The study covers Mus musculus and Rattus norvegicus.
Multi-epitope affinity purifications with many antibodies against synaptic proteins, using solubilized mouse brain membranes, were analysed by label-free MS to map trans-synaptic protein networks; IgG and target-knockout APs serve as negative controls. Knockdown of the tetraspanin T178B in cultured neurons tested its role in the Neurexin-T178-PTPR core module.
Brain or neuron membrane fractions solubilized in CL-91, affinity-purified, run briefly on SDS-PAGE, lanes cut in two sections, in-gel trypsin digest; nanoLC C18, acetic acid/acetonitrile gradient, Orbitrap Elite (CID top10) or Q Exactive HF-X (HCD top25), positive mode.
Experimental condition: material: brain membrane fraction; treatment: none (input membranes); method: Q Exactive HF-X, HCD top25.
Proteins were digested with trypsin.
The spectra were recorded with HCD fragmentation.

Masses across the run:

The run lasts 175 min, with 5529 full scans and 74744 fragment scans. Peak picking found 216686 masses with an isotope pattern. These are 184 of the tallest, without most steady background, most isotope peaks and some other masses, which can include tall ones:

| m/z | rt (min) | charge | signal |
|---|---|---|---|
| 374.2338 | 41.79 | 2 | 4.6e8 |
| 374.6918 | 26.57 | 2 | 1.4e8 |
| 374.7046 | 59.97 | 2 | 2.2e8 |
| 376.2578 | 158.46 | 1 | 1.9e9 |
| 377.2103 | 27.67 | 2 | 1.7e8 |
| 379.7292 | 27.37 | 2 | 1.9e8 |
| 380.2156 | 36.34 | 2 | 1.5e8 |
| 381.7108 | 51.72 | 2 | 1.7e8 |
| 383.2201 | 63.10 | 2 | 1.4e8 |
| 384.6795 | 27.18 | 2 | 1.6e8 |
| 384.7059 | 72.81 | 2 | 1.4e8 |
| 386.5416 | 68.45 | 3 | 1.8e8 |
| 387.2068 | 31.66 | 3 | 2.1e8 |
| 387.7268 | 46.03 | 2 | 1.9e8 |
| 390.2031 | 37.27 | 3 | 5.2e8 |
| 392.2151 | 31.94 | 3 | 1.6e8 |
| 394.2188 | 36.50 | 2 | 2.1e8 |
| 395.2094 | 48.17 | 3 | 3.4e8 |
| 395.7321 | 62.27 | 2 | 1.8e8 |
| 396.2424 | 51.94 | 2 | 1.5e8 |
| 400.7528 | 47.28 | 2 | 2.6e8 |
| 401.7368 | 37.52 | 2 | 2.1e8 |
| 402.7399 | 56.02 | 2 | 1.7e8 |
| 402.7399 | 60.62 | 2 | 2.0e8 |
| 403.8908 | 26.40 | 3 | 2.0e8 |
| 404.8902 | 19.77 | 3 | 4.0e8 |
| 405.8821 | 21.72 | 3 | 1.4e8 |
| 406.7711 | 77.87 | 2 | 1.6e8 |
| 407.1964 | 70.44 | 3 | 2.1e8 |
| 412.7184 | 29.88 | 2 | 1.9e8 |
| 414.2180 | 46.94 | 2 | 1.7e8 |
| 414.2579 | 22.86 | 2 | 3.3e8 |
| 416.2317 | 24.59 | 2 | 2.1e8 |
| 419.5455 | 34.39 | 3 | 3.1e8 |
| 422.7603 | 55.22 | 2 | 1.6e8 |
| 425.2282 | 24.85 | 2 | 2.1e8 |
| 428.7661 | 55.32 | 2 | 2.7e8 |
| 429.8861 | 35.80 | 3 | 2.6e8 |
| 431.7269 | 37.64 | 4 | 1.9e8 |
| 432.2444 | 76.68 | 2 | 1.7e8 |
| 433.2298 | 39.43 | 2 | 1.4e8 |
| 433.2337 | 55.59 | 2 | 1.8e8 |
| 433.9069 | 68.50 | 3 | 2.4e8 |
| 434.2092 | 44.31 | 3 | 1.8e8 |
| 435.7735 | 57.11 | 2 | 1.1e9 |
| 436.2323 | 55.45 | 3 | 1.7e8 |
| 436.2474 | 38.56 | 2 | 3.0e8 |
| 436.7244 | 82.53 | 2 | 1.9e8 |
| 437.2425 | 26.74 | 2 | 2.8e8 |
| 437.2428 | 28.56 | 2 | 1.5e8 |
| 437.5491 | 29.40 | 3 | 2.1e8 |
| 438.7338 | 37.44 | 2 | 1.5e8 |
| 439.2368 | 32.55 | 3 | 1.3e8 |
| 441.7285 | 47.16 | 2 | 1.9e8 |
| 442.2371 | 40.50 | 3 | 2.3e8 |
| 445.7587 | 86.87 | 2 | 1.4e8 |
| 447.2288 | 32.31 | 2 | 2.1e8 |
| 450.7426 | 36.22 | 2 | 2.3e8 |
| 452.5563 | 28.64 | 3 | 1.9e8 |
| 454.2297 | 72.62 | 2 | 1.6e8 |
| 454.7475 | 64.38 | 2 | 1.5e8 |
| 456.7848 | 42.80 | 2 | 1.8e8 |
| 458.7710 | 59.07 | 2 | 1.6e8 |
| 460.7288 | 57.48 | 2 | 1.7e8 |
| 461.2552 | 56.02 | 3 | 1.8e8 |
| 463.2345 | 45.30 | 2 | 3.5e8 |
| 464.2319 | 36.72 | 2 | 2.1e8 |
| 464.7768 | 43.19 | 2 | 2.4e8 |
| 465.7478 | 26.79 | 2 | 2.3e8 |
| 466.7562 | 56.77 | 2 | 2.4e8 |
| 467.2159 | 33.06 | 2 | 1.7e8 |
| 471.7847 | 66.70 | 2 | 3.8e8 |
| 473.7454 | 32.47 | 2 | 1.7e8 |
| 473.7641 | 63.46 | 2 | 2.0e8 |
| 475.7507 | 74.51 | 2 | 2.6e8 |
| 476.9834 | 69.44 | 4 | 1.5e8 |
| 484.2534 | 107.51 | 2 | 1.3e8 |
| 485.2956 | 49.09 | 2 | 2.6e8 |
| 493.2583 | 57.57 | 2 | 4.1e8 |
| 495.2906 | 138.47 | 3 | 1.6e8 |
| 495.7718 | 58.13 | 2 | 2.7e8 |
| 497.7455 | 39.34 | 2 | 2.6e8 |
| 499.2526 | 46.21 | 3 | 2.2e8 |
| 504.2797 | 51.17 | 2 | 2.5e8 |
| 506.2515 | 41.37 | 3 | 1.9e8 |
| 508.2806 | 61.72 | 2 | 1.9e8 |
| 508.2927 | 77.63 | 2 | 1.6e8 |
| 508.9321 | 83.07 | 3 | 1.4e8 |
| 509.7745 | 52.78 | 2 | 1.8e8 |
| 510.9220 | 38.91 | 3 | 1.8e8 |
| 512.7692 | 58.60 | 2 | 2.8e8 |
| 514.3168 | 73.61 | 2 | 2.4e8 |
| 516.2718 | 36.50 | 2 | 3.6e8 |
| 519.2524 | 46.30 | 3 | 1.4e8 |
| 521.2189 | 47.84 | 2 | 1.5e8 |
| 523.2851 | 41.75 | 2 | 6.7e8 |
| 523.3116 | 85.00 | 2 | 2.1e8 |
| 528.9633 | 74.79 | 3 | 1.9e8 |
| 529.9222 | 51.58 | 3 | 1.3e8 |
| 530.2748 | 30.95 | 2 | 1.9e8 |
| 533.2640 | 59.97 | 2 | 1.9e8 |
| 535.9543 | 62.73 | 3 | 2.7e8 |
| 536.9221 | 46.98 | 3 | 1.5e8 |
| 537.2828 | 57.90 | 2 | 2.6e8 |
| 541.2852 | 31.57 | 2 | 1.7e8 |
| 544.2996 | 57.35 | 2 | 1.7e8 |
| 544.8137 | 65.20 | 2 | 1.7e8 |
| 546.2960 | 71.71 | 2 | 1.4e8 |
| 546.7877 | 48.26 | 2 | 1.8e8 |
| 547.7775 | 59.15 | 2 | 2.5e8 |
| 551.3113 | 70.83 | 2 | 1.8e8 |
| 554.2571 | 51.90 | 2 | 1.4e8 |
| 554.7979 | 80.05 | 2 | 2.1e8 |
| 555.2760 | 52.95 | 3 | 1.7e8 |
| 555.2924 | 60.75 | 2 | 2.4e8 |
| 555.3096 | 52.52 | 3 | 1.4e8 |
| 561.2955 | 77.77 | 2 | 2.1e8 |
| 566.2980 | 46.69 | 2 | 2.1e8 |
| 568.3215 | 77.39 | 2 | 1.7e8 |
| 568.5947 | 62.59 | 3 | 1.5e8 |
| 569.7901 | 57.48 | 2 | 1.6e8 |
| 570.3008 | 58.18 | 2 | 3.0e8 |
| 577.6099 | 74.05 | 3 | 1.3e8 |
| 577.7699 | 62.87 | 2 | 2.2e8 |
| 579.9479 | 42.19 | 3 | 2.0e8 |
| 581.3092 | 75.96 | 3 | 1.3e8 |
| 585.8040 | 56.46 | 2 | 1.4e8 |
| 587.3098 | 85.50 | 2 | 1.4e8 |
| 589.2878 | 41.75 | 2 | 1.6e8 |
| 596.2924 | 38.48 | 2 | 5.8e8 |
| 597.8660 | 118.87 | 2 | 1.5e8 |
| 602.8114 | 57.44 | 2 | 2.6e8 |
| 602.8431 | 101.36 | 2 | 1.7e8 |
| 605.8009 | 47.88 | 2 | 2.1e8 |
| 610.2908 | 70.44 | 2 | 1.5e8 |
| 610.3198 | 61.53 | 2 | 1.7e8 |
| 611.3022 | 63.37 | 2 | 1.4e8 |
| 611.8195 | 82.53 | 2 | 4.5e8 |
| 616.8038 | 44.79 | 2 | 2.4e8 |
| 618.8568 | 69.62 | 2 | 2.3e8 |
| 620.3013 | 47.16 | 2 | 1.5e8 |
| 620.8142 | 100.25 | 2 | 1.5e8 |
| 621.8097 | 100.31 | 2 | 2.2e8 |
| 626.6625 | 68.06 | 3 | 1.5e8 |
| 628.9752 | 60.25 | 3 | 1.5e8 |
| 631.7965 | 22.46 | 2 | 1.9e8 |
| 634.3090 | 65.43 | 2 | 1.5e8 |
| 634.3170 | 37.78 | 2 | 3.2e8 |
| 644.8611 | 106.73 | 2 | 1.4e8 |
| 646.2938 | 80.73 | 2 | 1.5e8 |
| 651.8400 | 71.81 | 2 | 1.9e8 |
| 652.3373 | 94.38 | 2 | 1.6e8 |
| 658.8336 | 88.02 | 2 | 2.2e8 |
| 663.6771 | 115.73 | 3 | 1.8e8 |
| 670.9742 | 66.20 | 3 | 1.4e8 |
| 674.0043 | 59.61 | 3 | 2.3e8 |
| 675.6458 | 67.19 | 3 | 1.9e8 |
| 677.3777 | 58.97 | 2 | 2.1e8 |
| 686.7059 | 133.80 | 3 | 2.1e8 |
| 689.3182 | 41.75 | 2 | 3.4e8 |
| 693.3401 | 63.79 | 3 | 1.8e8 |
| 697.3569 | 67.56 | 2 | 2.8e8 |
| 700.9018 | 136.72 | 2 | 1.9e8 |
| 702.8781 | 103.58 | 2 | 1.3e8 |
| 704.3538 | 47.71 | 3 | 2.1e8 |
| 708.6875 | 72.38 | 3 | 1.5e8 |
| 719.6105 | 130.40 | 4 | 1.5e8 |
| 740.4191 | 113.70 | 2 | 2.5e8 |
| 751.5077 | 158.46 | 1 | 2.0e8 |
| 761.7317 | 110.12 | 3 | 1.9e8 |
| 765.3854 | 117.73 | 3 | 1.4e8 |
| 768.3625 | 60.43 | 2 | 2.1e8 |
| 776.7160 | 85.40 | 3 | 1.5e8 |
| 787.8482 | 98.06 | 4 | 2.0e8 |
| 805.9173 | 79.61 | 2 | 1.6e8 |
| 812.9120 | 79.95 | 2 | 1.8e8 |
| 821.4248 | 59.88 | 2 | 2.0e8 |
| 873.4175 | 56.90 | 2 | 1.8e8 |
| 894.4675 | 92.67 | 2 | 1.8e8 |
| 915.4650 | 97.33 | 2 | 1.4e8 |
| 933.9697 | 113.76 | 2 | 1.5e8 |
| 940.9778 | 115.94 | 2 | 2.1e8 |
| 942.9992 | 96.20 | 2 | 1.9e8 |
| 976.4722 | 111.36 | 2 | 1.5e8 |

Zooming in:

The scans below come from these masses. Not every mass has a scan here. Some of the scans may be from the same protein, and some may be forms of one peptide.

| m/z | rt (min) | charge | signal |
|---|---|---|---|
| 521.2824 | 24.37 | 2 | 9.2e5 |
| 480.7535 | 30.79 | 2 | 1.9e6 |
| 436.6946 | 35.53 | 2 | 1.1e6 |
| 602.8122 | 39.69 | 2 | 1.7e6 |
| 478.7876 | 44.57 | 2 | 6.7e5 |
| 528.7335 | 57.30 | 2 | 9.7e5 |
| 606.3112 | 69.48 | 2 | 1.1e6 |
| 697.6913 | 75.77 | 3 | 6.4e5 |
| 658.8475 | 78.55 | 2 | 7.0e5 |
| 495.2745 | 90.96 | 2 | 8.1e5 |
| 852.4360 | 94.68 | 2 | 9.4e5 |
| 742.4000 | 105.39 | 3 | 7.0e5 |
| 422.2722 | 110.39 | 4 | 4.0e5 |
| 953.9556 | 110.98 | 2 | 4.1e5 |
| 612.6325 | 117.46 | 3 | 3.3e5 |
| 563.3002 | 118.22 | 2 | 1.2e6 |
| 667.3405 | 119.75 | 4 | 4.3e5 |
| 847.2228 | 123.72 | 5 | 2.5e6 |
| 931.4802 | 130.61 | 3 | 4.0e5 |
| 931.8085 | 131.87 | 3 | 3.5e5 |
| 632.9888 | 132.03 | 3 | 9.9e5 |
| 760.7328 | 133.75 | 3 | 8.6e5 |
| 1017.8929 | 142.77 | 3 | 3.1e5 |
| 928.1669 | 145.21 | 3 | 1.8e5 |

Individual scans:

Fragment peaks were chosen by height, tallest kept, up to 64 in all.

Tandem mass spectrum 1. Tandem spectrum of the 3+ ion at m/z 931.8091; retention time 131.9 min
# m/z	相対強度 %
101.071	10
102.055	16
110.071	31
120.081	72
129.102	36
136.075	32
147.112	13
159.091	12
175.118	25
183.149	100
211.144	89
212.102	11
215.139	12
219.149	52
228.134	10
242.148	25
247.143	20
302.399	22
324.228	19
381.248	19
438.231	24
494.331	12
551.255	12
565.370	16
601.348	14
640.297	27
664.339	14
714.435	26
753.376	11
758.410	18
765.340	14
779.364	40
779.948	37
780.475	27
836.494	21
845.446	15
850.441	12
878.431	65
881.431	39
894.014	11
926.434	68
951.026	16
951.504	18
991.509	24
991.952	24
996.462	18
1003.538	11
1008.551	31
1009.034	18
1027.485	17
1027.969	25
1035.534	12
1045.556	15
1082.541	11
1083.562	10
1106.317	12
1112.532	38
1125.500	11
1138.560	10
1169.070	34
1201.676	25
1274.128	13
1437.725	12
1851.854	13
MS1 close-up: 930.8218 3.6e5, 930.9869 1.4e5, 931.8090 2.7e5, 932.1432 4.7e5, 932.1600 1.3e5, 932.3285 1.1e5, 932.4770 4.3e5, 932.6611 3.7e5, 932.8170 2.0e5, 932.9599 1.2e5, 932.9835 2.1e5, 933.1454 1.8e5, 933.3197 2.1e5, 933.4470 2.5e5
Fragment annotation: [(102.055, "E immonium"), (120.081, "F immonium"), (129.102, "y1-H2O"), (147.112, "y1"), (219.149, "a2"), (242.148, "internal-GLA"), (247.143, "b2"), (324.228, "internal-PII"), (381.248, "internal-PIIG"), (438.231, "y4"), (494.331, "internal-PIIGL"), (565.370, "internal-PIIGLA"), (640.297, "y6"), (753.376, "y7"), (881.431, "y9"), (926.434, "y18++"), (991.952, "y19++"), (996.462, "y10"), (1027.485, "y20++"), (1027.969, "y20++ isotope"), (1112.532, "y22++"), (1125.500, "y11"), (1169.070, "y23++"), (1274.128, "y25++"), (1851.854, "y18")]
Top hit: FVPIIGLAMPLSGKDEEN(+0.98)GAISDFSGK
Confidence in the match: 99%
From: Sacsin (Sacs, Q9JLC8)

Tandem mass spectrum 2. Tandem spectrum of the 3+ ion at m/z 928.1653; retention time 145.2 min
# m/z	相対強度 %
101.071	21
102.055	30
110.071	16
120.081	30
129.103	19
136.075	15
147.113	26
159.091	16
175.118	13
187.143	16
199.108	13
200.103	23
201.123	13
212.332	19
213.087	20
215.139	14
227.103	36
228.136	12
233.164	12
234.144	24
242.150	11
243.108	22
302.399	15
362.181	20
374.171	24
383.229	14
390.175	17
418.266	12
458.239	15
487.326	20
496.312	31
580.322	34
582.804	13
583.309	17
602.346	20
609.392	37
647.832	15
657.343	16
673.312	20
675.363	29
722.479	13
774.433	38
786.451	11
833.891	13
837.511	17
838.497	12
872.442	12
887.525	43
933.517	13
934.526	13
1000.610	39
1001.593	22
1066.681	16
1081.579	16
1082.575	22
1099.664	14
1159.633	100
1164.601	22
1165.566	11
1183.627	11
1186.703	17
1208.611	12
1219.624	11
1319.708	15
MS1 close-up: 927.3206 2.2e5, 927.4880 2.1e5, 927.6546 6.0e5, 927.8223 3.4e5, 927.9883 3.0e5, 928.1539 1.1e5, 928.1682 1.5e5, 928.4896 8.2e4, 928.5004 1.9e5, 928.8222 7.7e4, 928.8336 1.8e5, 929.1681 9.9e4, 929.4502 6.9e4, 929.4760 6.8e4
Fragment annotation: [(101.071, "Q immonium"), (102.055, "E immonium"), (120.081, "F immonium"), (129.103, "y1-H2O"), (147.113, "y1"), (374.171, "internal-PEF"), (383.229, "internal-PSVV"), (487.326, "y4"), (496.312, "b5"), (580.322, "y10++"), (602.346, "y5"), (609.392, "b6"), (673.312, "internal-PEFLAD"), (722.479, "b7"), (786.451, "y7"), (837.511, "b8"), (933.517, "y8"), (934.526, "b9-H2O"), (1081.579, "b10"), (1159.633, "y10"), (1164.601, "b11-H2O")]
Top hit: IPSVVILDDETEAQLPEFLADIVQK
Confidence in the match: 90%
From: Sacsin (Sacs, Q9JLC8)

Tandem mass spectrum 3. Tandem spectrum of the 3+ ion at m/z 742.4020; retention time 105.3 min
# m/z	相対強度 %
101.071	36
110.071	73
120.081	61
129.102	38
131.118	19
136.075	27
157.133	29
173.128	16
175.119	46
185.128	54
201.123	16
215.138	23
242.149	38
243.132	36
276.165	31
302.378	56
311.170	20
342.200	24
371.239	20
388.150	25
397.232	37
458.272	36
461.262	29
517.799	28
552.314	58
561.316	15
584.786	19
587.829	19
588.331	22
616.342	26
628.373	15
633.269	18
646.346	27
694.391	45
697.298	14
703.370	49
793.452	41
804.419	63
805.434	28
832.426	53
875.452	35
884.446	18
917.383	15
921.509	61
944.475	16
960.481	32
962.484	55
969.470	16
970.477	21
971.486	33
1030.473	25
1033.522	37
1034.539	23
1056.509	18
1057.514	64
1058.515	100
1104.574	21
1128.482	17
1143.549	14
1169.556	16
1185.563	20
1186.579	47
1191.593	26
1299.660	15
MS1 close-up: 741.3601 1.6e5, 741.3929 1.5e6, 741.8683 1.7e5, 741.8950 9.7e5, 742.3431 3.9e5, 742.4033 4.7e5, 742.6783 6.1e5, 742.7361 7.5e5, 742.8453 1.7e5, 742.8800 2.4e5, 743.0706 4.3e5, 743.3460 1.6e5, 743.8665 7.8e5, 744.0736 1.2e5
Fragment annotation: [(101.071, "Q immonium"), (175.119, "y1"), (242.149, "internal-AAV"), (371.239, "y3"), (458.272, "y4"), (552.314, "b6"), (616.342, "y6"), (694.391, "b8"), (703.370, "y7"), (793.452, "b9"), (804.419, "y8"), (805.434, "y8 isotope"), (875.452, "y9"), (921.509, "b10"), (944.475, "y10-H2O"), (962.484, "y10"), (1033.522, "y11"), (1034.539, "y11 isotope"), (1104.574, "y12"), (1191.593, "y13")]
Top hit: VPGNLAAAVQLSAASATSSASPVR
Confidence in the match: 99%
From: Sacsin (Sacs, Q9JLC8)

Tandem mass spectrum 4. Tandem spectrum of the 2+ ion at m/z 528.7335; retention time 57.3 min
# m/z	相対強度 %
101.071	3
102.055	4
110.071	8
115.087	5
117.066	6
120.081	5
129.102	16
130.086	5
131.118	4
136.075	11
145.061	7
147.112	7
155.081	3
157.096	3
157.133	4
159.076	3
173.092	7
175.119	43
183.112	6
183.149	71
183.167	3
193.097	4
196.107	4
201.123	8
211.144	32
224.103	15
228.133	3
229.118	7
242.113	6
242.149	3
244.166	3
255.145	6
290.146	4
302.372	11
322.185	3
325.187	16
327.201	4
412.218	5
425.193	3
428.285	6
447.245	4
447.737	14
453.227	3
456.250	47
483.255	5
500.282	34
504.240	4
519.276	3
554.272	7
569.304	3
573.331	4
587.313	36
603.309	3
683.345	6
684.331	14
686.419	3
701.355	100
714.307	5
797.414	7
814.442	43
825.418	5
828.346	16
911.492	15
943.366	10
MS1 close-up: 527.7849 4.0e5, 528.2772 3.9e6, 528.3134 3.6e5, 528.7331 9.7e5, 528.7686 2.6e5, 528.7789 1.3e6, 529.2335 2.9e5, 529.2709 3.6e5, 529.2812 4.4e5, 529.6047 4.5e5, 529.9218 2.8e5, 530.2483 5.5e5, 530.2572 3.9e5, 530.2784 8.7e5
Fragment annotation: [(120.081, "F immonium"), (175.119, "y1"), (201.123, "a2"), (229.118, "b2"), (322.185, "y2"), (453.227, "y3"), (554.272, "y4"), (714.307, "y5"), (828.346, "y6"), (943.366, "y7")]
Top hit: LDNC(+57.02)TMFR
Confidence in the match: 90%
From: Sacsin (Sacs, Q9JLC8)

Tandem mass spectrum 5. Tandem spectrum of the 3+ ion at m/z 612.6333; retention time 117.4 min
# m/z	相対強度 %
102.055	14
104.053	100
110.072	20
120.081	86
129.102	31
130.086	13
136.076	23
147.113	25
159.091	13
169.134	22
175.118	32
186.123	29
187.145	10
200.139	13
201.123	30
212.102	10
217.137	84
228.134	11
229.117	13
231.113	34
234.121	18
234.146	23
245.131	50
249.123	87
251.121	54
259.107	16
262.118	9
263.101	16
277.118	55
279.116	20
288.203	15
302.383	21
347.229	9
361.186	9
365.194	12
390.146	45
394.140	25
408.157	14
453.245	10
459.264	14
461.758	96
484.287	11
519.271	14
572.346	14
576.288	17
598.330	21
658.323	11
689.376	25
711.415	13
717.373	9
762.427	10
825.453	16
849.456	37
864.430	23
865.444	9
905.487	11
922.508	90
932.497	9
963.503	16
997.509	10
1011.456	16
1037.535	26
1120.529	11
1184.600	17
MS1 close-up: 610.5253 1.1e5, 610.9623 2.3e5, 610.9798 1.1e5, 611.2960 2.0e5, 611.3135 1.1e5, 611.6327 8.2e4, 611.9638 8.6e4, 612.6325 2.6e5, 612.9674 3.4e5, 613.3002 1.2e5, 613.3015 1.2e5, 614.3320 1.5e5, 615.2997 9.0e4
Fragment annotation: [(102.055, "a1"), (104.053, "M immonium"), (110.072, "H immonium"), (120.081, "F immonium"), (129.102, "y1-H2O"), (130.086, "y1-NH3"), (147.113, "y1"), (200.139, "internal-NI-CO"), (201.123, "internal-IS"), (212.102, "internal-PN"), (217.137, "internal-MI-CO"), (228.134, "internal-NI"), (234.146, "y2"), (245.131, "internal-MI"), (249.123, "a2"), (251.121, "internal-FM-CO"), (259.107, "b2-H2O"), (263.101, "internal-FD"), (277.118, "b2"), (279.116, "internal-FM"), (347.229, "y3"), (365.194, "internal-INH"), (390.146, "b3-H2O"), (394.140, "internal-MFD"), (408.157, "b3"), (453.245, "y8-NH3++"), (461.758, "y8++"), (484.287, "y4"), (519.271, "y9++"), (576.288, "internal-PNINH"), (598.330, "y5"), (658.323, "y11++"), (689.376, "internal-PNINHI"), (711.415, "y6"), (825.453, "y7"), (905.487, "y8-NH3"), (922.508, "y8"), (1037.535, "y9"), (1184.600, "y10")]
Top hit: EFMIMFDPNINHISK
Confidence in the match: 99%
From: Sacsin (Sacs, Q9JLC8)

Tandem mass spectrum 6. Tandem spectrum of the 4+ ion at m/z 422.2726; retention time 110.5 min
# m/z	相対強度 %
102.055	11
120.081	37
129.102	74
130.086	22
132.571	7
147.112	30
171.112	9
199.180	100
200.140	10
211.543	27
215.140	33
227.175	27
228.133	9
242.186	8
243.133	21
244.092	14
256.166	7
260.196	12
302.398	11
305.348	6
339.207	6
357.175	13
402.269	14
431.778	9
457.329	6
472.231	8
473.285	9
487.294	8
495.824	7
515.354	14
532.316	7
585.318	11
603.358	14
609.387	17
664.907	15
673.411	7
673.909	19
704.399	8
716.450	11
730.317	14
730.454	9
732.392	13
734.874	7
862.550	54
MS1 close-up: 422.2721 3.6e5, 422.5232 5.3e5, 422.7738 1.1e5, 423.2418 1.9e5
Fragment annotation: [(102.055, "E immonium"), (129.102, "y1-H2O"), (130.086, "y1-NH3"), (147.112, "y1"), (199.180, "a2"), (200.140, "internal-NL-CO"), (215.140, "internal-LE-CO"), (227.175, "b2"), (228.133, "internal-NL"), (242.186, "y2-H2O"), (243.133, "internal-LE"), (244.092, "internal-EN"), (256.166, "internal-LAA"), (260.196, "y2"), (357.175, "internal-LEN"), (402.269, "y4"), (431.778, "y8++"), (495.824, "y9++"), (515.354, "y5"), (532.316, "internal-PHLLA"), (603.358, "internal-PHLLAA"), (609.387, "y11++"), (664.907, "y12-H2O++"), (673.909, "y12++"), (730.454, "y13++"), (862.550, "y8")]
Top hit: LILENLKPHLLAALK
Confidence in the match: 99%
From: Sacsin (Sacs, Q9JLC8)

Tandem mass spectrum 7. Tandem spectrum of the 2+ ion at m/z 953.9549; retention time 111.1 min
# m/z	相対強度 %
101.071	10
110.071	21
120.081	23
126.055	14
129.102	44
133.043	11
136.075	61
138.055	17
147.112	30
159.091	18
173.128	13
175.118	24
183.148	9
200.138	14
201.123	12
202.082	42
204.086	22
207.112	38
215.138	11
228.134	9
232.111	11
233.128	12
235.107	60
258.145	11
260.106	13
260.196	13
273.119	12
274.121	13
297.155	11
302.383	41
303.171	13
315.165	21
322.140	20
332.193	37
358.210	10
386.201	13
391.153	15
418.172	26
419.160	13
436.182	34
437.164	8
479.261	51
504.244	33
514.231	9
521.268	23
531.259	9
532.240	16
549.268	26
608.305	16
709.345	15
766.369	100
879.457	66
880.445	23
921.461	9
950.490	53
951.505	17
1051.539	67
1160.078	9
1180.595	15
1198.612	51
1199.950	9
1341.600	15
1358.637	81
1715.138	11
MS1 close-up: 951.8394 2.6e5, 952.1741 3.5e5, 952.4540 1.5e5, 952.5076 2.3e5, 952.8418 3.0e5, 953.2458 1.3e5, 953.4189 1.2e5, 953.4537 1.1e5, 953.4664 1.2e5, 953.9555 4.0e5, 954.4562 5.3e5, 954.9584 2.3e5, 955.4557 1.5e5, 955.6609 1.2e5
Fragment annotation: [(101.071, "Q immonium"), (120.081, "F immonium"), (129.102, "y1-H2O"), (133.043, "C(cam) immonium"), (136.075, "Y immonium"), (147.112, "y1"), (200.138, "internal-NI-CO"), (202.082, "internal-SN"), (207.112, "a2"), (228.134, "internal-NI"), (235.107, "b2"), (258.145, "y2-NH3"), (273.119, "internal-ASN"), (274.121, "internal-IC(+57.02)"), (315.165, "y3-NH3"), (322.140, "b3"), (332.193, "y3"), (386.201, "internal-ASNI"), (418.172, "b4-H2O"), (419.160, "b4-NH3"), (436.182, "b4"), (479.261, "y4"), (521.268, "a5"), (531.259, "b5-H2O"), (532.240, "b5-NH3"), (549.268, "b5"), (608.305, "y5"), (709.345, "y6"), (766.369, "y7"), (879.457, "y8"), (880.445, "y8 isotope"), (950.490, "y9"), (951.505, "y9 isotope"), (1051.539, "y10"), (1180.595, "y11-H2O"), (1198.612, "y11"), (1341.600, "y12-NH3"), (1358.637, "y12")]
Top hit: YASNIC(+57.02)FTALGTEFGQK
Confidence in the match: 99%
From: Sacsin (Sacs, Q9JLC8)

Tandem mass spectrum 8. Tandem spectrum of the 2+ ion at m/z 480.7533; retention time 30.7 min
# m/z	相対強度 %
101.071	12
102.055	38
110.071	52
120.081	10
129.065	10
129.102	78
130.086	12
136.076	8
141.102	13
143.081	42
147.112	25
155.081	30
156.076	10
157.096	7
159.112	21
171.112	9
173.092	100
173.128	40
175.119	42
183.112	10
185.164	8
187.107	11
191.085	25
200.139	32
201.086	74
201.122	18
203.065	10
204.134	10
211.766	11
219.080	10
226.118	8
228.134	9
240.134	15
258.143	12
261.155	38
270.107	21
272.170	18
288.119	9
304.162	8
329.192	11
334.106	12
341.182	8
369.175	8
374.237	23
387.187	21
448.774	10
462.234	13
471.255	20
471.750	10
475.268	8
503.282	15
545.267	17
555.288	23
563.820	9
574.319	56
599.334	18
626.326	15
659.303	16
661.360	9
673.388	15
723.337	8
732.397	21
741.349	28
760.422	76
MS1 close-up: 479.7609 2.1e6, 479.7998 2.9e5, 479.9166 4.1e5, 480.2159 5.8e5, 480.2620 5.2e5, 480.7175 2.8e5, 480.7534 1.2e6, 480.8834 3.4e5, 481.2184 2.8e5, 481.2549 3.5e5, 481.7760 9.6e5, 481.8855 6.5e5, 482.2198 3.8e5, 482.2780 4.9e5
Fragment annotation: [(102.055, "E immonium"), (129.102, "y1-H2O"), (130.086, "y1-NH3"), (147.112, "y1"), (173.092, "a2"), (201.086, "b2"), (240.134, "internal-SVA-H2O"), (258.143, "internal-SVA"), (261.155, "y2"), (270.107, "b3-H2O"), (288.119, "b3"), (369.175, "b4-H2O"), (374.237, "y3"), (387.187, "b4"), (471.750, "precursor-H2O++"), (503.282, "y4"), (574.319, "y5"), (673.388, "y6"), (760.422, "y7")]
Top hit: AESVAEINK
Confidence in the match: 99%
From: Sacsin (Sacs, Q9JLC8)

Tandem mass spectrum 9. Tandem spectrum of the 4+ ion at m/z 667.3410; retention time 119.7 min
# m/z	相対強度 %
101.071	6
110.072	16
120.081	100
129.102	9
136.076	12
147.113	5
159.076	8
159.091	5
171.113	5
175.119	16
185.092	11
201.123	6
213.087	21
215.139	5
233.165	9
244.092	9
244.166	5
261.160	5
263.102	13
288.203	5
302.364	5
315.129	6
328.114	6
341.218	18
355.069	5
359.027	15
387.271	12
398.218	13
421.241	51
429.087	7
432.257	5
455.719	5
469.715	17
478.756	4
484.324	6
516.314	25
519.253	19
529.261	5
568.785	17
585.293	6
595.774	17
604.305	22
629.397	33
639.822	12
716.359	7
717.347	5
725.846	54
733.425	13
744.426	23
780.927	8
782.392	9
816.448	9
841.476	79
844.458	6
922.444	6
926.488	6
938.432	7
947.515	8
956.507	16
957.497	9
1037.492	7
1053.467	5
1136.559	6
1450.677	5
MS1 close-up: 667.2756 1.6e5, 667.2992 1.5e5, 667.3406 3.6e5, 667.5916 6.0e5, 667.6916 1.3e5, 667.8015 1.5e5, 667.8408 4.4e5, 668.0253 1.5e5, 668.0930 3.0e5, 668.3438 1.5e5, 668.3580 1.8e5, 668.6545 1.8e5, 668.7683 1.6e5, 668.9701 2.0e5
Fragment annotation: [(101.071, "Q immonium"), (110.072, "H immonium"), (120.081, "F immonium"), (171.113, "internal-VA"), (175.119, "y1"), (185.092, "internal-DP-CO"), (213.087, "internal-DP"), (233.165, "a2"), (244.092, "internal-AGD"), (261.160, "b2"), (263.102, "internal-FD"), (288.203, "y2"), (315.129, "internal-AAGD"), (328.114, "internal-DPD"), (341.218, "internal-VVAA"), (387.271, "y3"), (398.218, "b3"), (421.241, "y7++"), (469.715, "b8++"), (478.756, "y8++"), (516.314, "y4"), (519.253, "b9++"), (529.261, "b4"), (568.785, "b10++"), (604.305, "b11++"), (629.397, "y5"), (639.822, "b12++"), (725.846, "b14++"), (744.426, "y6"), (782.392, "b15++"), (841.476, "y7"), (938.432, "b8"), (956.507, "y8"), (957.497, "y8 isotope"), (1037.492, "b9"), (1136.559, "b10"), (1450.677, "b14")]
Top hit: FIHMSQGHVVAAGDLFDPDIEVLR
Confidence in the match: 99%
From: Sacsin (Sacs, Q9JLC8)

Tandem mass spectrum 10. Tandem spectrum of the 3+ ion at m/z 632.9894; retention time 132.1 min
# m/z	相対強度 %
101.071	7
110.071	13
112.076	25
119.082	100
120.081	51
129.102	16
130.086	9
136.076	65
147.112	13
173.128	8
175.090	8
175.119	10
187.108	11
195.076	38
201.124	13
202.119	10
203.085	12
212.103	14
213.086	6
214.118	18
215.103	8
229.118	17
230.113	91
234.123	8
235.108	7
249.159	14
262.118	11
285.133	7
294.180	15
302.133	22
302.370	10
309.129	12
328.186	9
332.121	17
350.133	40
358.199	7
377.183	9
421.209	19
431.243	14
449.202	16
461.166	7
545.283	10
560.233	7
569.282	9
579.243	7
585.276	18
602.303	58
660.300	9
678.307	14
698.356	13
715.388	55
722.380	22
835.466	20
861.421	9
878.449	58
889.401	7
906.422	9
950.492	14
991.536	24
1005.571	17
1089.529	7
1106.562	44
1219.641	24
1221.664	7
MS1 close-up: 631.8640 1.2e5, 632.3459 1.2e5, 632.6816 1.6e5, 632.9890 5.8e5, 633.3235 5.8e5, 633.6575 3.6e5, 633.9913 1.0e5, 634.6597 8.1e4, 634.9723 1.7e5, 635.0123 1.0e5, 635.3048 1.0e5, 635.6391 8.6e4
Fragment annotation: [(101.071, "Q immonium"), (110.071, "H immonium"), (120.081, "F immonium"), (129.102, "y1-H2O"), (130.086, "y1-NH3"), (136.076, "Y immonium"), (147.112, "y1"), (187.108, "internal-DV-CO"), (201.124, "internal-LD-CO"), (202.119, "a2"), (212.103, "b2-H2O"), (213.086, "b2-NH3"), (215.103, "internal-DV"), (229.118, "internal-LD"), (230.113, "b2"), (235.108, "internal-FS"), (285.133, "internal-HF"), (294.180, "y2"), (302.133, "internal-SDV"), (309.129, "internal-GNH"), (328.186, "internal-DVL"), (332.121, "internal-FSD-H2O"), (350.133, "internal-FSD"), (358.199, "y6++"), (377.183, "b3"), (431.243, "y3"), (449.202, "internal-FSDV"), (545.283, "y4"), (579.243, "b5"), (585.276, "y5-NH3"), (602.303, "y5"), (660.300, "b6-H2O"), (678.307, "b6"), (698.356, "y6-NH3"), (715.388, "y6"), (861.421, "y7-NH3"), (878.449, "y7"), (889.401, "b8-NH3"), (906.422, "b8"), (991.536, "y8"), (1089.529, "y9-NH3"), (1106.562, "y9"), (1219.641, "y10")]
Top hit: TQFSDVLDLYLGNHFK
Confidence in the match: 99%
From: Sacsin (Sacs, Q9JLC8)

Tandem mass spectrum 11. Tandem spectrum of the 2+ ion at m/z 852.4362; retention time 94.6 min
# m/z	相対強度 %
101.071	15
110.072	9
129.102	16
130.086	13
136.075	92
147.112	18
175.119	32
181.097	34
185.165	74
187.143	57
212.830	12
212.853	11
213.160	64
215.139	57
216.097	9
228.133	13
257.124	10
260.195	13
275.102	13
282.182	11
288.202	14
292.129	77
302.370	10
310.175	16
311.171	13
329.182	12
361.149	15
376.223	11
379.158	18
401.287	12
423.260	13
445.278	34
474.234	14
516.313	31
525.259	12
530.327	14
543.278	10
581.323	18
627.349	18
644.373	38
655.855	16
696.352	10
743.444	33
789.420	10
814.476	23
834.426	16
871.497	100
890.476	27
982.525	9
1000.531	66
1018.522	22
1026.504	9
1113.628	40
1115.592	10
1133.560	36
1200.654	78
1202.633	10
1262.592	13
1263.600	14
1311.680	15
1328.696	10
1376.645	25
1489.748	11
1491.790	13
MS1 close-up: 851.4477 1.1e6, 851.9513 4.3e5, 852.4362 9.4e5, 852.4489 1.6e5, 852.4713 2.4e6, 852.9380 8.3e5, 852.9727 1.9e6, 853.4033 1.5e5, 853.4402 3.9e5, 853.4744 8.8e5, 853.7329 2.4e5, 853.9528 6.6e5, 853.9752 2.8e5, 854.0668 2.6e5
Fragment annotation: [(101.071, "Q immonium"), (175.119, "y1"), (187.143, "a2"), (215.139, "b2"), (288.202, "y2"), (361.149, "internal-TC(+57.02)V"), (401.287, "y3"), (530.327, "y4"), (789.420, "y6"), (890.476, "y7"), (1000.531, "y8-H2O"), (1133.560, "y9"), (1262.592, "y10"), (1263.600, "y10 isotope"), (1376.645, "y11")]
Top hit: TLLNEDQTC(+57.02)VELIR
Confidence in the match: 99%
From: Sacsin (Sacs, Q9JLC8)
Likely also present: VIYQSLEGAVQAGQLK/2 at m/z 852.47, with y1 147.112, b2 213.160, y2 260.195, b3 376.223, y4 445.278, y5 516.313, y6 644.373, y7 743.444, y8 814.476, y9 871.497, y11 1113.628, y12 1200.654, y14 1491.790

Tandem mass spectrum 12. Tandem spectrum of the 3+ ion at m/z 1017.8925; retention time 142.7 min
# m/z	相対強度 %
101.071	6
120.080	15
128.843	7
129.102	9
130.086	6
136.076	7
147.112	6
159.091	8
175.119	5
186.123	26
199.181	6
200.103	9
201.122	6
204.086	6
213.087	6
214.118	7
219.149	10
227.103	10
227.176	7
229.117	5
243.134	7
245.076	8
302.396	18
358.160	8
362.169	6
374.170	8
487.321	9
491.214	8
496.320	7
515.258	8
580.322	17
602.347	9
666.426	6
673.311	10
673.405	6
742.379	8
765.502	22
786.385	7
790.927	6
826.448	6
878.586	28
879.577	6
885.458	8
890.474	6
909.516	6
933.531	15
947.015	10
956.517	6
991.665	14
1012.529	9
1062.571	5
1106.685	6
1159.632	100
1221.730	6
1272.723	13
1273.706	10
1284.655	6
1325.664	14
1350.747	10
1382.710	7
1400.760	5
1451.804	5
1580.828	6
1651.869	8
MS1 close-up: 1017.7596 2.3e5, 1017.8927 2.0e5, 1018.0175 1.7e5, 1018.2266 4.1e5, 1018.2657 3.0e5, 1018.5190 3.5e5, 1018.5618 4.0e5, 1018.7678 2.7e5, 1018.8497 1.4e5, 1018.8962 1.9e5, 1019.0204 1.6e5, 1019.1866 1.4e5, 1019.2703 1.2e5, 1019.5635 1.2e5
Against scan 2, this peptide measures about 269.18 Da heavier. Shared peaks include scan 2's y1, y4, y5, y8, y10 and y10++. Shifted by that mass: scan 2's b5 to 765.502 (b7 here), b6 to 878.586 (b8 here), b7 to 991.665 (b9 here), b8 to 1106.685 (b10 here), b10 to 1350.747 (b12 here).
Fragment annotation: [(101.071, "Q immonium"), (120.080, "F immonium"), (129.102, "y1-H2O"), (130.086, "y1-NH3"), (147.112, "y1"), (199.181, "internal-IL-CO"), (200.103, "internal-AQ"), (201.122, "internal-LD-CO"), (227.103, "internal-PE"), (227.176, "internal-IL"), (229.117, "internal-LD"), (245.076, "internal-DE"), (374.170, "internal-PEF"), (487.321, "y4"), (496.320, "b9++"), (580.322, "y10++"), (602.347, "y5"), (666.426, "b6"), (673.311, "internal-PEFLAD"), (673.405, "y6"), (765.502, "b7"), (790.927, "b14++"), (826.448, "b15++"), (878.586, "b8"), (879.577, "b8 isotope"), (890.474, "b16++"), (933.531, "y8"), (947.015, "b17++"), (991.665, "b9"), (1062.571, "y9"), (1106.685, "b10"), (1159.632, "y10"), (1221.730, "b11"), (1272.723, "y11"), (1273.706, "y11 isotope"), (1350.747, "b12"), (1382.710, "y25-H2O++"), (1400.760, "y12"), (1451.804, "b13"), (1580.828, "b14"), (1651.869, "b15")]
Top hit: LRIPSVVILDDETEAQLPEFLADIVQK
Confidence in the match: 99%
From: Sacsin (Sacs, Q9JLC8)

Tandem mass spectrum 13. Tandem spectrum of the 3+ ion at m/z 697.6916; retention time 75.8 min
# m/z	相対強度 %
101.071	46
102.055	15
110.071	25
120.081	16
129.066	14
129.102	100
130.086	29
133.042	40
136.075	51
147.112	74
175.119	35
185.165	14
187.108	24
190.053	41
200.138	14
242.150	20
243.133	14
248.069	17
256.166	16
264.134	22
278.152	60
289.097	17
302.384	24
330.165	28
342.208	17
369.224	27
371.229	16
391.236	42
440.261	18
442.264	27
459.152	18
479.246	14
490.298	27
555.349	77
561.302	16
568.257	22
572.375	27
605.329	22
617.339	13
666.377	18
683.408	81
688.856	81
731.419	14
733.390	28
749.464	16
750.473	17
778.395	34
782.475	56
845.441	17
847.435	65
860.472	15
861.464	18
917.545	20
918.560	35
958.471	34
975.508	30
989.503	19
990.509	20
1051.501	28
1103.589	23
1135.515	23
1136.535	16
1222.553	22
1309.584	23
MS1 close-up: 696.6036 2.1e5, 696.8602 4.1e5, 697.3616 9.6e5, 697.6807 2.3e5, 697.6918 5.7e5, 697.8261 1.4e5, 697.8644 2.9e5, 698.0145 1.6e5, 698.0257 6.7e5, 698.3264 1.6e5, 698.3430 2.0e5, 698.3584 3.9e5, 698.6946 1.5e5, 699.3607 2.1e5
Fragment annotation: [(101.071, "Q immonium"), (102.055, "E immonium"), (129.102, "y1-H2O"), (130.086, "y1-NH3"), (133.042, "C(cam) immonium"), (147.112, "y1"), (187.108, "internal-VS"), (242.150, "internal-LQ"), (243.133, "internal-IE"), (248.069, "internal-SC(+57.02)"), (278.152, "y2"), (289.097, "internal-C(+57.02)Q"), (342.208, "b6++"), (371.229, "b3"), (391.236, "y3"), (442.264, "b4"), (479.246, "y8-H2O++"), (490.298, "y4"), (555.349, "b5"), (568.257, "y9++"), (605.329, "y5"), (666.377, "b6-NH3"), (683.408, "b6"), (733.390, "y6"), (782.475, "b7"), (847.435, "y7"), (958.471, "y8-NH3"), (1135.515, "y9"), (1136.535, "y9 isotope"), (1222.553, "y10"), (1309.584, "y11")]
Top hit: KIEALQVSSC(+57.02)QNQDVLMK
Confidence in the match: 99%
From: Sacsin (Sacs, Q9JLC8)

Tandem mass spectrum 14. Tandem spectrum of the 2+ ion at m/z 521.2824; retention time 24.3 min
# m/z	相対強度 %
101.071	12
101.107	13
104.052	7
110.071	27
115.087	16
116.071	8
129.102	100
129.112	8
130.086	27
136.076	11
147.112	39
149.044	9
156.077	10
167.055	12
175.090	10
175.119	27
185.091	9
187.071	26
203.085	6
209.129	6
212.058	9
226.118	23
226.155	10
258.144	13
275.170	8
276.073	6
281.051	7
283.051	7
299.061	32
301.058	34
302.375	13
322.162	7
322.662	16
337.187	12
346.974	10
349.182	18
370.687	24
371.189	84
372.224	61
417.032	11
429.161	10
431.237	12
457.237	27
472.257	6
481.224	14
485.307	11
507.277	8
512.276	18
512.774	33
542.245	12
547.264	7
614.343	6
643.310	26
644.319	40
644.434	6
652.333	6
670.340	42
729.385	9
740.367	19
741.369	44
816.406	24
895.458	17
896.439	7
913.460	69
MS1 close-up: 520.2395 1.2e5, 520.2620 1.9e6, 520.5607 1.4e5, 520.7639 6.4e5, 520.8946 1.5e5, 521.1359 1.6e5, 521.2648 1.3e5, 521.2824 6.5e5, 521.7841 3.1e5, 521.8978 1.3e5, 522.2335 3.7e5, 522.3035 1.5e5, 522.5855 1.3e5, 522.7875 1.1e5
Fragment annotation: [(101.071, "Q immonium"), (101.107, "a1"), (129.102, "y1-H2O"), (130.086, "y1-NH3"), (147.112, "y1"), (209.129, "b2-NH3"), (226.155, "b2"), (258.144, "y2-NH3"), (275.170, "y2"), (372.224, "y3"), (429.161, "internal-PSDE"), (457.237, "y8++"), (485.307, "y4"), (512.276, "precursor-H2O++"), (512.774, "precursor-NH3++"), (542.245, "internal-PSDEL"), (614.343, "y5"), (652.333, "b6-H2O"), (670.340, "b6"), (729.385, "y6"), (816.406, "y7"), (895.458, "b8"), (896.439, "y8-NH3"), (913.460, "y8")]
Top hit: KPSDELPQK
Confidence in the match: 99%
From: Sacsin (Sacs, Q9JLC8)

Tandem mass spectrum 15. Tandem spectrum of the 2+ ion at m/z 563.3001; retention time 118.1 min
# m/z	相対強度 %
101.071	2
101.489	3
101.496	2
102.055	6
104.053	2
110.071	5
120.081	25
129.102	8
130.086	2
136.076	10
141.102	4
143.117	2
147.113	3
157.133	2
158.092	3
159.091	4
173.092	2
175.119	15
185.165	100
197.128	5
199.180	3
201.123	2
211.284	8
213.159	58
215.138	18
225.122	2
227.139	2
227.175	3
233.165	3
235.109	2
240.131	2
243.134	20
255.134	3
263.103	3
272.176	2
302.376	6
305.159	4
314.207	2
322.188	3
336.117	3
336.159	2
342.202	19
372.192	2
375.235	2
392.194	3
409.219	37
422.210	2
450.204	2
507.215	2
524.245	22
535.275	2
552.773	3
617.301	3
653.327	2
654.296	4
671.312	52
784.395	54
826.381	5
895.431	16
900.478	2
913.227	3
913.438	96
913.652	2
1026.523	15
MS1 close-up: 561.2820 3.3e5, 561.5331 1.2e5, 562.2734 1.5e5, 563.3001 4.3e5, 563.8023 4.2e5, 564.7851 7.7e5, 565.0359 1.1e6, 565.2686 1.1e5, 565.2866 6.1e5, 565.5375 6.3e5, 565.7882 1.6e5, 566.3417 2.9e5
Fragment annotation: [(102.055, "E immonium"), (120.081, "F immonium"), (158.092, "y1-NH3"), (175.119, "y1"), (185.165, "a2"), (213.159, "b2"), (215.138, "internal-LE-CO"), (225.122, "internal-LE-H2O"), (235.109, "internal-SF"), (243.134, "internal-LE"), (263.103, "internal-FD"), (305.159, "y2-NH3"), (314.207, "a3"), (322.188, "y2"), (336.159, "y5++"), (342.202, "b3"), (392.194, "y3-NH3"), (409.219, "y3"), (507.215, "y4-NH3"), (524.245, "y4"), (671.312, "y5"), (784.395, "y6"), (895.431, "y7-H2O"), (913.438, "y7"), (1026.523, "y8")]
Top hit: VLELFDSFR
Confidence in the match: 99%
From: Sacsin (Sacs, Q9JLC8)

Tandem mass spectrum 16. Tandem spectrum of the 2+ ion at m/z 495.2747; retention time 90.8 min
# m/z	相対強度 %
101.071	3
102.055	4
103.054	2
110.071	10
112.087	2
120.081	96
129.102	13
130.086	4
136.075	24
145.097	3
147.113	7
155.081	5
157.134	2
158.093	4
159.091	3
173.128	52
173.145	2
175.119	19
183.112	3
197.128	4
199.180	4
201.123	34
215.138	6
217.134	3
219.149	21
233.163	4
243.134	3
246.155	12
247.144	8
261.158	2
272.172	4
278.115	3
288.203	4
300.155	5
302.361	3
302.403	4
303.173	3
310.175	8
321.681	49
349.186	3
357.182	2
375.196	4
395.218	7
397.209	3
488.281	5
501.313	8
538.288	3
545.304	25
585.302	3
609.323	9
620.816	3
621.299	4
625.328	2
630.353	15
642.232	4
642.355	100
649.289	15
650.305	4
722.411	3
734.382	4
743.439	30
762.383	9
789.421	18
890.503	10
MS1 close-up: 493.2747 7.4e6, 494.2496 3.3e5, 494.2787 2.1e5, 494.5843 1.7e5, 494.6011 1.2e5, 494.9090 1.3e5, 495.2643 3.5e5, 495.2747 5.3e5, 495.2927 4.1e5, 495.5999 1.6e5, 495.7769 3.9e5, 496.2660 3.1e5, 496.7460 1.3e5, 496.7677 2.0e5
Fragment annotation: [(102.055, "E immonium"), (112.087, "R-NH3 immonium"), (120.081, "F immonium"), (155.081, "internal-PG"), (158.093, "y1-NH3"), (173.128, "a2"), (175.119, "y1"), (183.112, "b2-H2O"), (201.123, "b2"), (215.138, "internal-LE-CO"), (233.163, "internal-LF-CO"), (243.134, "internal-LE"), (246.155, "y2"), (261.158, "internal-LF"), (300.155, "internal-GLE"), (321.681, "y6++"), (357.182, "y3-H2O"), (375.196, "y3"), (395.218, "y7++"), (397.209, "internal-PGLE"), (488.281, "y4"), (545.304, "y5"), (625.328, "y6-NH3"), (642.355, "y6"), (789.421, "y7")]
Top hit: SLFPGLEAR
Confidence in the match: 99%
From: Sacsin (Sacs, Q9JLC8)
Likely also present: VFLENVIR/2 at m/z 495.29, with b2 247.144, y2 288.203, y4 501.313, y5 630.353, y6 743.439, y7 890.503

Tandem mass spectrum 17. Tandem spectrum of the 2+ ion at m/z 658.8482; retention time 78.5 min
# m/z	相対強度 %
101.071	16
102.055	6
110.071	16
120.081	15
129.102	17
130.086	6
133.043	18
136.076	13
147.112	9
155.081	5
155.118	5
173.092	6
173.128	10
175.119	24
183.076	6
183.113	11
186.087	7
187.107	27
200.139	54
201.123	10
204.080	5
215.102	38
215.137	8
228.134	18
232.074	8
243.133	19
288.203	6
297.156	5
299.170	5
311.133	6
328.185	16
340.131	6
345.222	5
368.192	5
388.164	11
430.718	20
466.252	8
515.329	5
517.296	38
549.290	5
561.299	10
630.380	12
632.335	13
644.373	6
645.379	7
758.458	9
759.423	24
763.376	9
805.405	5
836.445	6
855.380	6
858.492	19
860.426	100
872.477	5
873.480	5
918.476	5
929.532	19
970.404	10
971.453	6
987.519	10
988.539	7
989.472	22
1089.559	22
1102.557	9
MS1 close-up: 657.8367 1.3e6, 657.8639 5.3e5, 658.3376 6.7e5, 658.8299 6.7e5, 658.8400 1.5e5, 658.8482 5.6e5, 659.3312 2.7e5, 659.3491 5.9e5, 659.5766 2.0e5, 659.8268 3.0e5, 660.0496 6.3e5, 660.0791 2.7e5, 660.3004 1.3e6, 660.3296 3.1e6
Fragment annotation: [(102.055, "E immonium"), (129.102, "y1-H2O"), (130.086, "y1-NH3"), (133.043, "C(cam) immonium"), (147.112, "y1"), (200.139, "a2"), (228.134, "b2"), (388.164, "b3"), (517.296, "y5"), (630.380, "y6"), (759.423, "y7"), (858.492, "y8"), (929.532, "y9"), (1089.559, "y10")]
Top hit: NLC(+57.02)AVELPSSVK
Confidence in the match: 98%
From: Sacsin (Sacs, Q9JLC8)

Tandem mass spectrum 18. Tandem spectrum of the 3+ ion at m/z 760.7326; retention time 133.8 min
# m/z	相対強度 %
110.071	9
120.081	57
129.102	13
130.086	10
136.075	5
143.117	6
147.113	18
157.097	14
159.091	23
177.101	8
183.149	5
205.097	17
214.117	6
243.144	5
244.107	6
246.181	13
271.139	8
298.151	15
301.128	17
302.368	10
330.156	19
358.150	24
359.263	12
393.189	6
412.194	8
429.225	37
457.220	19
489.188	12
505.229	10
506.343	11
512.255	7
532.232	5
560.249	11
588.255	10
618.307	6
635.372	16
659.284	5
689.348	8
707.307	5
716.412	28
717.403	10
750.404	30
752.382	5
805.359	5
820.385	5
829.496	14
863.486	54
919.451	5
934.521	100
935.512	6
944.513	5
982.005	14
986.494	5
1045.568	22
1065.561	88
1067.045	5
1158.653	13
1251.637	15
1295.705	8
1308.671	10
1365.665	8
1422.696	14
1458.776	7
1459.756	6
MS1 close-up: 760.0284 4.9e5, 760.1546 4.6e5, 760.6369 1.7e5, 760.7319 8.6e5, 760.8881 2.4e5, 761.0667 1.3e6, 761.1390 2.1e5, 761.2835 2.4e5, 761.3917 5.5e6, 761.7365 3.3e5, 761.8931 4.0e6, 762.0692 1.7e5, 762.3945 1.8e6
Fragment annotation: [(110.071, "H immonium"), (120.081, "F immonium"), (136.075, "Y immonium"), (177.101, "a2"), (205.097, "b2"), (393.189, "y3"), (618.307, "b11++"), (716.412, "y6"), (717.403, "y6 isotope"), (829.496, "y7"), (935.512, "b17-H2O++"), (944.513, "y8"), (982.005, "y17++"), (1045.568, "y9"), (1067.045, "y19++"), (1158.653, "y10"), (1295.705, "y11"), (1458.776, "y12"), (1459.756, "y12 isotope")]
Top hit: FGLGFNSVYHITDIPIIMSR
Confidence in the match: 99%
From: Sacsin (Sacs, Q9JLC8)

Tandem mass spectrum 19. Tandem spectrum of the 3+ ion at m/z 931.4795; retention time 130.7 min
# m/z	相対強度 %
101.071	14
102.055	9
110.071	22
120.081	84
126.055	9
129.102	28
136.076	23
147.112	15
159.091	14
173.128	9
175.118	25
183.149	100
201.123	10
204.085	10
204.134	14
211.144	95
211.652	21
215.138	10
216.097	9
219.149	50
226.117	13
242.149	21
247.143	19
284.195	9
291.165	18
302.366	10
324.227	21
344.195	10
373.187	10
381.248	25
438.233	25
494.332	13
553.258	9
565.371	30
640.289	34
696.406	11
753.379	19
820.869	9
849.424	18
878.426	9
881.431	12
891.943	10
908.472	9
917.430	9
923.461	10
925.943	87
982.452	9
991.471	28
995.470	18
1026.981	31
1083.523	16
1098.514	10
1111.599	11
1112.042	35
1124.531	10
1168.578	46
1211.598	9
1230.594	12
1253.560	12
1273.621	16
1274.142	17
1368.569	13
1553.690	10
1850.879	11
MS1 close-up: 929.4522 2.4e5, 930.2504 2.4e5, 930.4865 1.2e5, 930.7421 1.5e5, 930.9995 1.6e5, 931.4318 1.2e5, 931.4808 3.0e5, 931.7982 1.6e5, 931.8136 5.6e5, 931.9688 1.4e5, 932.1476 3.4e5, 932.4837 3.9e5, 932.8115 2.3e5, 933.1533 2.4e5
Compared with scan 1, this peptide measures about 0.99 Da lighter. The peaks in common include that scan's b2, y1, y4, y6, y7 and y9. Shifted by that mass, divided by the ion's charge: that scan's y10 to 995.470, y11 to 1124.531, y18 to 1850.879, y18++ to 925.943, y19++ to 991.471.
Fragment annotation: [(102.055, "E immonium"), (120.081, "F immonium"), (129.102, "y1-H2O"), (147.112, "y1"), (173.128, "internal-LS-CO"), (183.149, "internal-PI-CO"), (201.123, "internal-LS"), (204.134, "y2"), (211.144, "internal-PI"), (219.149, "a2"), (242.149, "internal-GLA"), (247.143, "b2"), (284.195, "internal-IIG"), (291.165, "y3"), (324.227, "internal-PII"), (344.195, "b3"), (373.187, "internal-GLAM"), (381.248, "internal-PIIG"), (438.233, "y4"), (494.332, "internal-PIIGL"), (553.258, "y5"), (565.371, "internal-PIIGLA"), (640.289, "y6"), (753.379, "y7"), (820.869, "y16++"), (849.424, "y25+++"), (881.431, "y9"), (917.430, "y18-NH3++"), (925.943, "y18++"), (982.452, "y19-H2O++"), (991.471, "y19++"), (995.470, "y10"), (1026.981, "y20++"), (1083.523, "y21++"), (1111.599, "b22-H2O++"), (1112.042, "y22++"), (1124.531, "y11"), (1168.578, "y23++"), (1253.560, "y12"), (1273.621, "y25++"), (1274.142, "y25++ isotope"), (1368.569, "y13"), (1553.690, "y15"), (1850.879, "y18")]
Top hit: FVPIIGLAMPLSGKDEENGAISDFSGK
Confidence in the match: 99%
From: Sacsin (Sacs, Q9JLC8)

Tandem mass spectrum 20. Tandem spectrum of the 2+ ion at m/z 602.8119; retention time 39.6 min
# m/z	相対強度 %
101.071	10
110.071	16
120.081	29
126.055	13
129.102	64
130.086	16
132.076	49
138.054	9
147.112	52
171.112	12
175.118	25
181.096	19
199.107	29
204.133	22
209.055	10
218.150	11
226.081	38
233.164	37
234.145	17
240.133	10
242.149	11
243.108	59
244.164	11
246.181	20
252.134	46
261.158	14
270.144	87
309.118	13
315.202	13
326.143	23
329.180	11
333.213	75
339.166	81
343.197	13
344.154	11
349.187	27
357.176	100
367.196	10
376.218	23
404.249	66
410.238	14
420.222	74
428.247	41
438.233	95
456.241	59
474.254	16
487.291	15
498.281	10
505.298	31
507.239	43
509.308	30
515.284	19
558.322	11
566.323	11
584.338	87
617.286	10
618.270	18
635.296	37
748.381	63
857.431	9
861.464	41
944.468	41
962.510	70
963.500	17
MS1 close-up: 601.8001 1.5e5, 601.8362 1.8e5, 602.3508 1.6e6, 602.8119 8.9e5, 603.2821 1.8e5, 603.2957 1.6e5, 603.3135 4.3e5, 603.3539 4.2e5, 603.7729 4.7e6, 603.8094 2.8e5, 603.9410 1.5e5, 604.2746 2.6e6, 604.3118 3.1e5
Fragment annotation: [(101.071, "Q immonium"), (129.102, "y1-H2O"), (130.086, "y1-NH3"), (147.112, "y1"), (204.133, "y2"), (226.081, "b2-NH3"), (243.108, "b2"), (326.143, "b3-H2O"), (329.180, "internal-LQS"), (343.197, "internal-QTL"), (344.154, "b3"), (507.239, "y5"), (617.286, "y6-H2O"), (618.270, "y6-NH3"), (635.296, "y6"), (748.381, "y7"), (861.464, "y8"), (962.510, "y9"), (963.500, "y9 isotope")]
Top hit: NQTLLQSSEGK
Confidence in the match: 99%
From: Sacsin (Sacs, Q9JLC8)

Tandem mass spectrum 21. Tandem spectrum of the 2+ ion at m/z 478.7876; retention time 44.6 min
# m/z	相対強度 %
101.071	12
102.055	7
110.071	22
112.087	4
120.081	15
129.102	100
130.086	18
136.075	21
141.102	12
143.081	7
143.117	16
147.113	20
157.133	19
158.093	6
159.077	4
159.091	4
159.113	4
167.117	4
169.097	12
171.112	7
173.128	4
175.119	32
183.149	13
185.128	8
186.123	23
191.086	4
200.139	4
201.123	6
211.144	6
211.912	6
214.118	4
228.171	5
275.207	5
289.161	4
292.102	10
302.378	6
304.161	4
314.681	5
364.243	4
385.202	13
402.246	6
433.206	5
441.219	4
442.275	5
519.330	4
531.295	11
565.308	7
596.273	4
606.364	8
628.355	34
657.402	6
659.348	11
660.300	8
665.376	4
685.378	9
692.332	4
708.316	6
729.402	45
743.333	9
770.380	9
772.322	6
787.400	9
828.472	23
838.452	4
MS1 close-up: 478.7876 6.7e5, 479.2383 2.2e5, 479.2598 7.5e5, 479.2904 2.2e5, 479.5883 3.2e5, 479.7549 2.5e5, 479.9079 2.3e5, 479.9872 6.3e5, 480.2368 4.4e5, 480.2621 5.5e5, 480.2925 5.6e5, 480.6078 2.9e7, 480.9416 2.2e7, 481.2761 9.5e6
Fragment annotation: [(112.087, "R-NH3 immonium"), (158.093, "y1-NH3"), (159.091, "W immonium"), (175.119, "y1"), (211.144, "b2-NH3"), (228.171, "b2"), (314.681, "y5++"), (628.355, "y5"), (665.376, "b6-H2O"), (729.402, "y6"), (828.472, "y7")]
Top hit: KVTPAWVR
Confidence in the match: 99%
From: Sacsin (Sacs, Q9JLC8)

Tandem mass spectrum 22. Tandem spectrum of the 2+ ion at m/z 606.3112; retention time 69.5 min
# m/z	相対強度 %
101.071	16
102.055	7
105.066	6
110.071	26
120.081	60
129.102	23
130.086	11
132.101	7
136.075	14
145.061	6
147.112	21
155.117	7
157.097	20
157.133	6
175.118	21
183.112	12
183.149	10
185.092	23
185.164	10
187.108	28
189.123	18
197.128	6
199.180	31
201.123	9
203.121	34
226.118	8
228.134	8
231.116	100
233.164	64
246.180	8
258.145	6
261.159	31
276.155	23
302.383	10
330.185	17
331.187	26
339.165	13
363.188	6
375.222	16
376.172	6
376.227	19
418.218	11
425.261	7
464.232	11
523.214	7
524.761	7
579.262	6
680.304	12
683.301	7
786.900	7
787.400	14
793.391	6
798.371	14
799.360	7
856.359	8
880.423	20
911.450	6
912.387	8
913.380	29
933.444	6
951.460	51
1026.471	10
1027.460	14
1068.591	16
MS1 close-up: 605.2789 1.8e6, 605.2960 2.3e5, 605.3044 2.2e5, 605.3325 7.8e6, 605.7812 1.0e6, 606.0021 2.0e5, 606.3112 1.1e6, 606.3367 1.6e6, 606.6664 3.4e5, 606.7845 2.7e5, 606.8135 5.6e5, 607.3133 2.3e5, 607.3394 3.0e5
Fragment annotation: [(102.055, "E immonium"), (120.081, "F immonium"), (129.102, "y1-H2O"), (130.086, "y1-NH3"), (147.112, "y1"), (233.164, "a2"), (258.145, "y2-H2O"), (261.159, "b2"), (276.155, "y2"), (363.188, "y3"), (464.232, "y4"), (579.262, "y5"), (680.304, "y6"), (793.391, "y7"), (880.423, "y8"), (933.444, "y9-H2O"), (951.460, "y9")]
Top hit: FLASLTDTSEK
Confidence in the match: 99%
From: Sacsin (Sacs, Q9JLC8)

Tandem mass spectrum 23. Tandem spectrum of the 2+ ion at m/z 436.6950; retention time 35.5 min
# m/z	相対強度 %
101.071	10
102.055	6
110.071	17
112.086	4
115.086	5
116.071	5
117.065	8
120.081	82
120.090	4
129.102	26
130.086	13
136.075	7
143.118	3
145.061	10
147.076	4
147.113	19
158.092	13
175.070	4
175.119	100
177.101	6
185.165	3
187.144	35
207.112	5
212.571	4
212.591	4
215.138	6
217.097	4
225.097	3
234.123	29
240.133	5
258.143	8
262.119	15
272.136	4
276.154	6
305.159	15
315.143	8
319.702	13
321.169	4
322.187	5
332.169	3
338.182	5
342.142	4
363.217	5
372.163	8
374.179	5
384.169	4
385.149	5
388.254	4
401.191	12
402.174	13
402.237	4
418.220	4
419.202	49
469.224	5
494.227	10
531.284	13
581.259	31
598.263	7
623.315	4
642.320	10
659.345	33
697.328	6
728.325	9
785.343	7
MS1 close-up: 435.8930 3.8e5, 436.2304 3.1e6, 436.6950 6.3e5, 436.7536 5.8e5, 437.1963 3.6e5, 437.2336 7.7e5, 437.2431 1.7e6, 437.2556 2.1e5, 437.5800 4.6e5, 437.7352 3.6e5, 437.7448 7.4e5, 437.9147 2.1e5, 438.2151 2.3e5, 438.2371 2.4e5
Fragment annotation: [(102.055, "E immonium"), (117.065, "a2"), (120.081, "F immonium"), (129.102, "y1-H2O"), (130.086, "y1-NH3"), (145.061, "b2"), (147.113, "y1"), (258.143, "y2-H2O"), (276.154, "y2"), (384.169, "y7-H2O++"), (494.227, "y4"), (581.259, "y5"), (728.325, "y6"), (785.343, "y7")]
Top hit: SGFSSMEK
Confidence in the match: 99%
From: Sacsin (Sacs, Q9JLC8)

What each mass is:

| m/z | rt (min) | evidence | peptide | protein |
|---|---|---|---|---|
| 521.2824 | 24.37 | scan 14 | KPSDELPQK | Sacs |
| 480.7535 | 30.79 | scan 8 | AESVAEINK | Sacs |
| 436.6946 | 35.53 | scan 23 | SGFSSMEK | Sacs |
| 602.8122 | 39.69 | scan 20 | NQTLLQSSEGK | Sacs |
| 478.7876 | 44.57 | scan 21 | KVTPAWVR | Sacs |
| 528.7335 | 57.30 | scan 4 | LDNC(+57.02)TMFR | Sacs |
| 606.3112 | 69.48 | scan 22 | FLASLTDTSEK | Sacs |
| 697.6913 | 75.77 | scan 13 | KIEALQVSSC(+57.02)QNQDVLMK | Sacs |
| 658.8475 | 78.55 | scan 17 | NLC(+57.02)AVELPSSVK | Sacs |
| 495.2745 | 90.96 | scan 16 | SLFPGLEAR | Sacs |
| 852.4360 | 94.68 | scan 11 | TLLNEDQTC(+57.02)VELIR | Sacs |
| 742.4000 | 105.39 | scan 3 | VPGNLAAAVQLSAASATSSASPVR | Sacs |
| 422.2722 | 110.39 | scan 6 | LILENLKPHLLAALK | Sacs |
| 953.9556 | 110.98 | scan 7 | YASNIC(+57.02)FTALGTEFGQK | Sacs |
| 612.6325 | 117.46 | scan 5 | EFMIMFDPNINHISK | Sacs |
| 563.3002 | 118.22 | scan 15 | VLELFDSFR | Sacs |
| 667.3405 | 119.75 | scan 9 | FIHMSQGHVVAAGDLFDPDIEVLR | Sacs |
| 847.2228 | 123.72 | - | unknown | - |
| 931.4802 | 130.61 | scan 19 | FVPIIGLAMPLSGKDEENGAISDFSGK | Sacs |
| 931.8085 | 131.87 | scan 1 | FVPIIGLAMPLSGKDEEN(+0.98)GAISDFSGK | Sacs |
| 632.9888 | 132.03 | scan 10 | TQFSDVLDLYLGNHFK | Sacs |
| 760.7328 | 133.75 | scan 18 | FGLGFNSVYHITDIPIIMSR | Sacs |
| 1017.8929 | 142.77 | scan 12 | LRIPSVVILDDETEAQLPEFLADIVQK | Sacs |
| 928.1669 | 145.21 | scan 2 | IPSVVILDDETEAQLPEFLADIVQK | Sacs |

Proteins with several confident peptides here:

- Scans 1, 2, 3, 4, 5, 6, 7, 8, 9, 10, 11, 12, 13, 14, 15, 16, 17, 18, 19, 20, 21, 22 and 23: 22 peptides of Sacsin (Sacs, Q9JLC8). These scans cover residues 292-300, 416-442, 603-634, 701-724, 808-848, 908-918, 1041-1064, 1111-1128, 1140-1150, 1558-1592, 1805-1813, 2025-2036, 2169-2177, 2511-2527, 2678-2701 and 2826-2833 of its 4582 residues.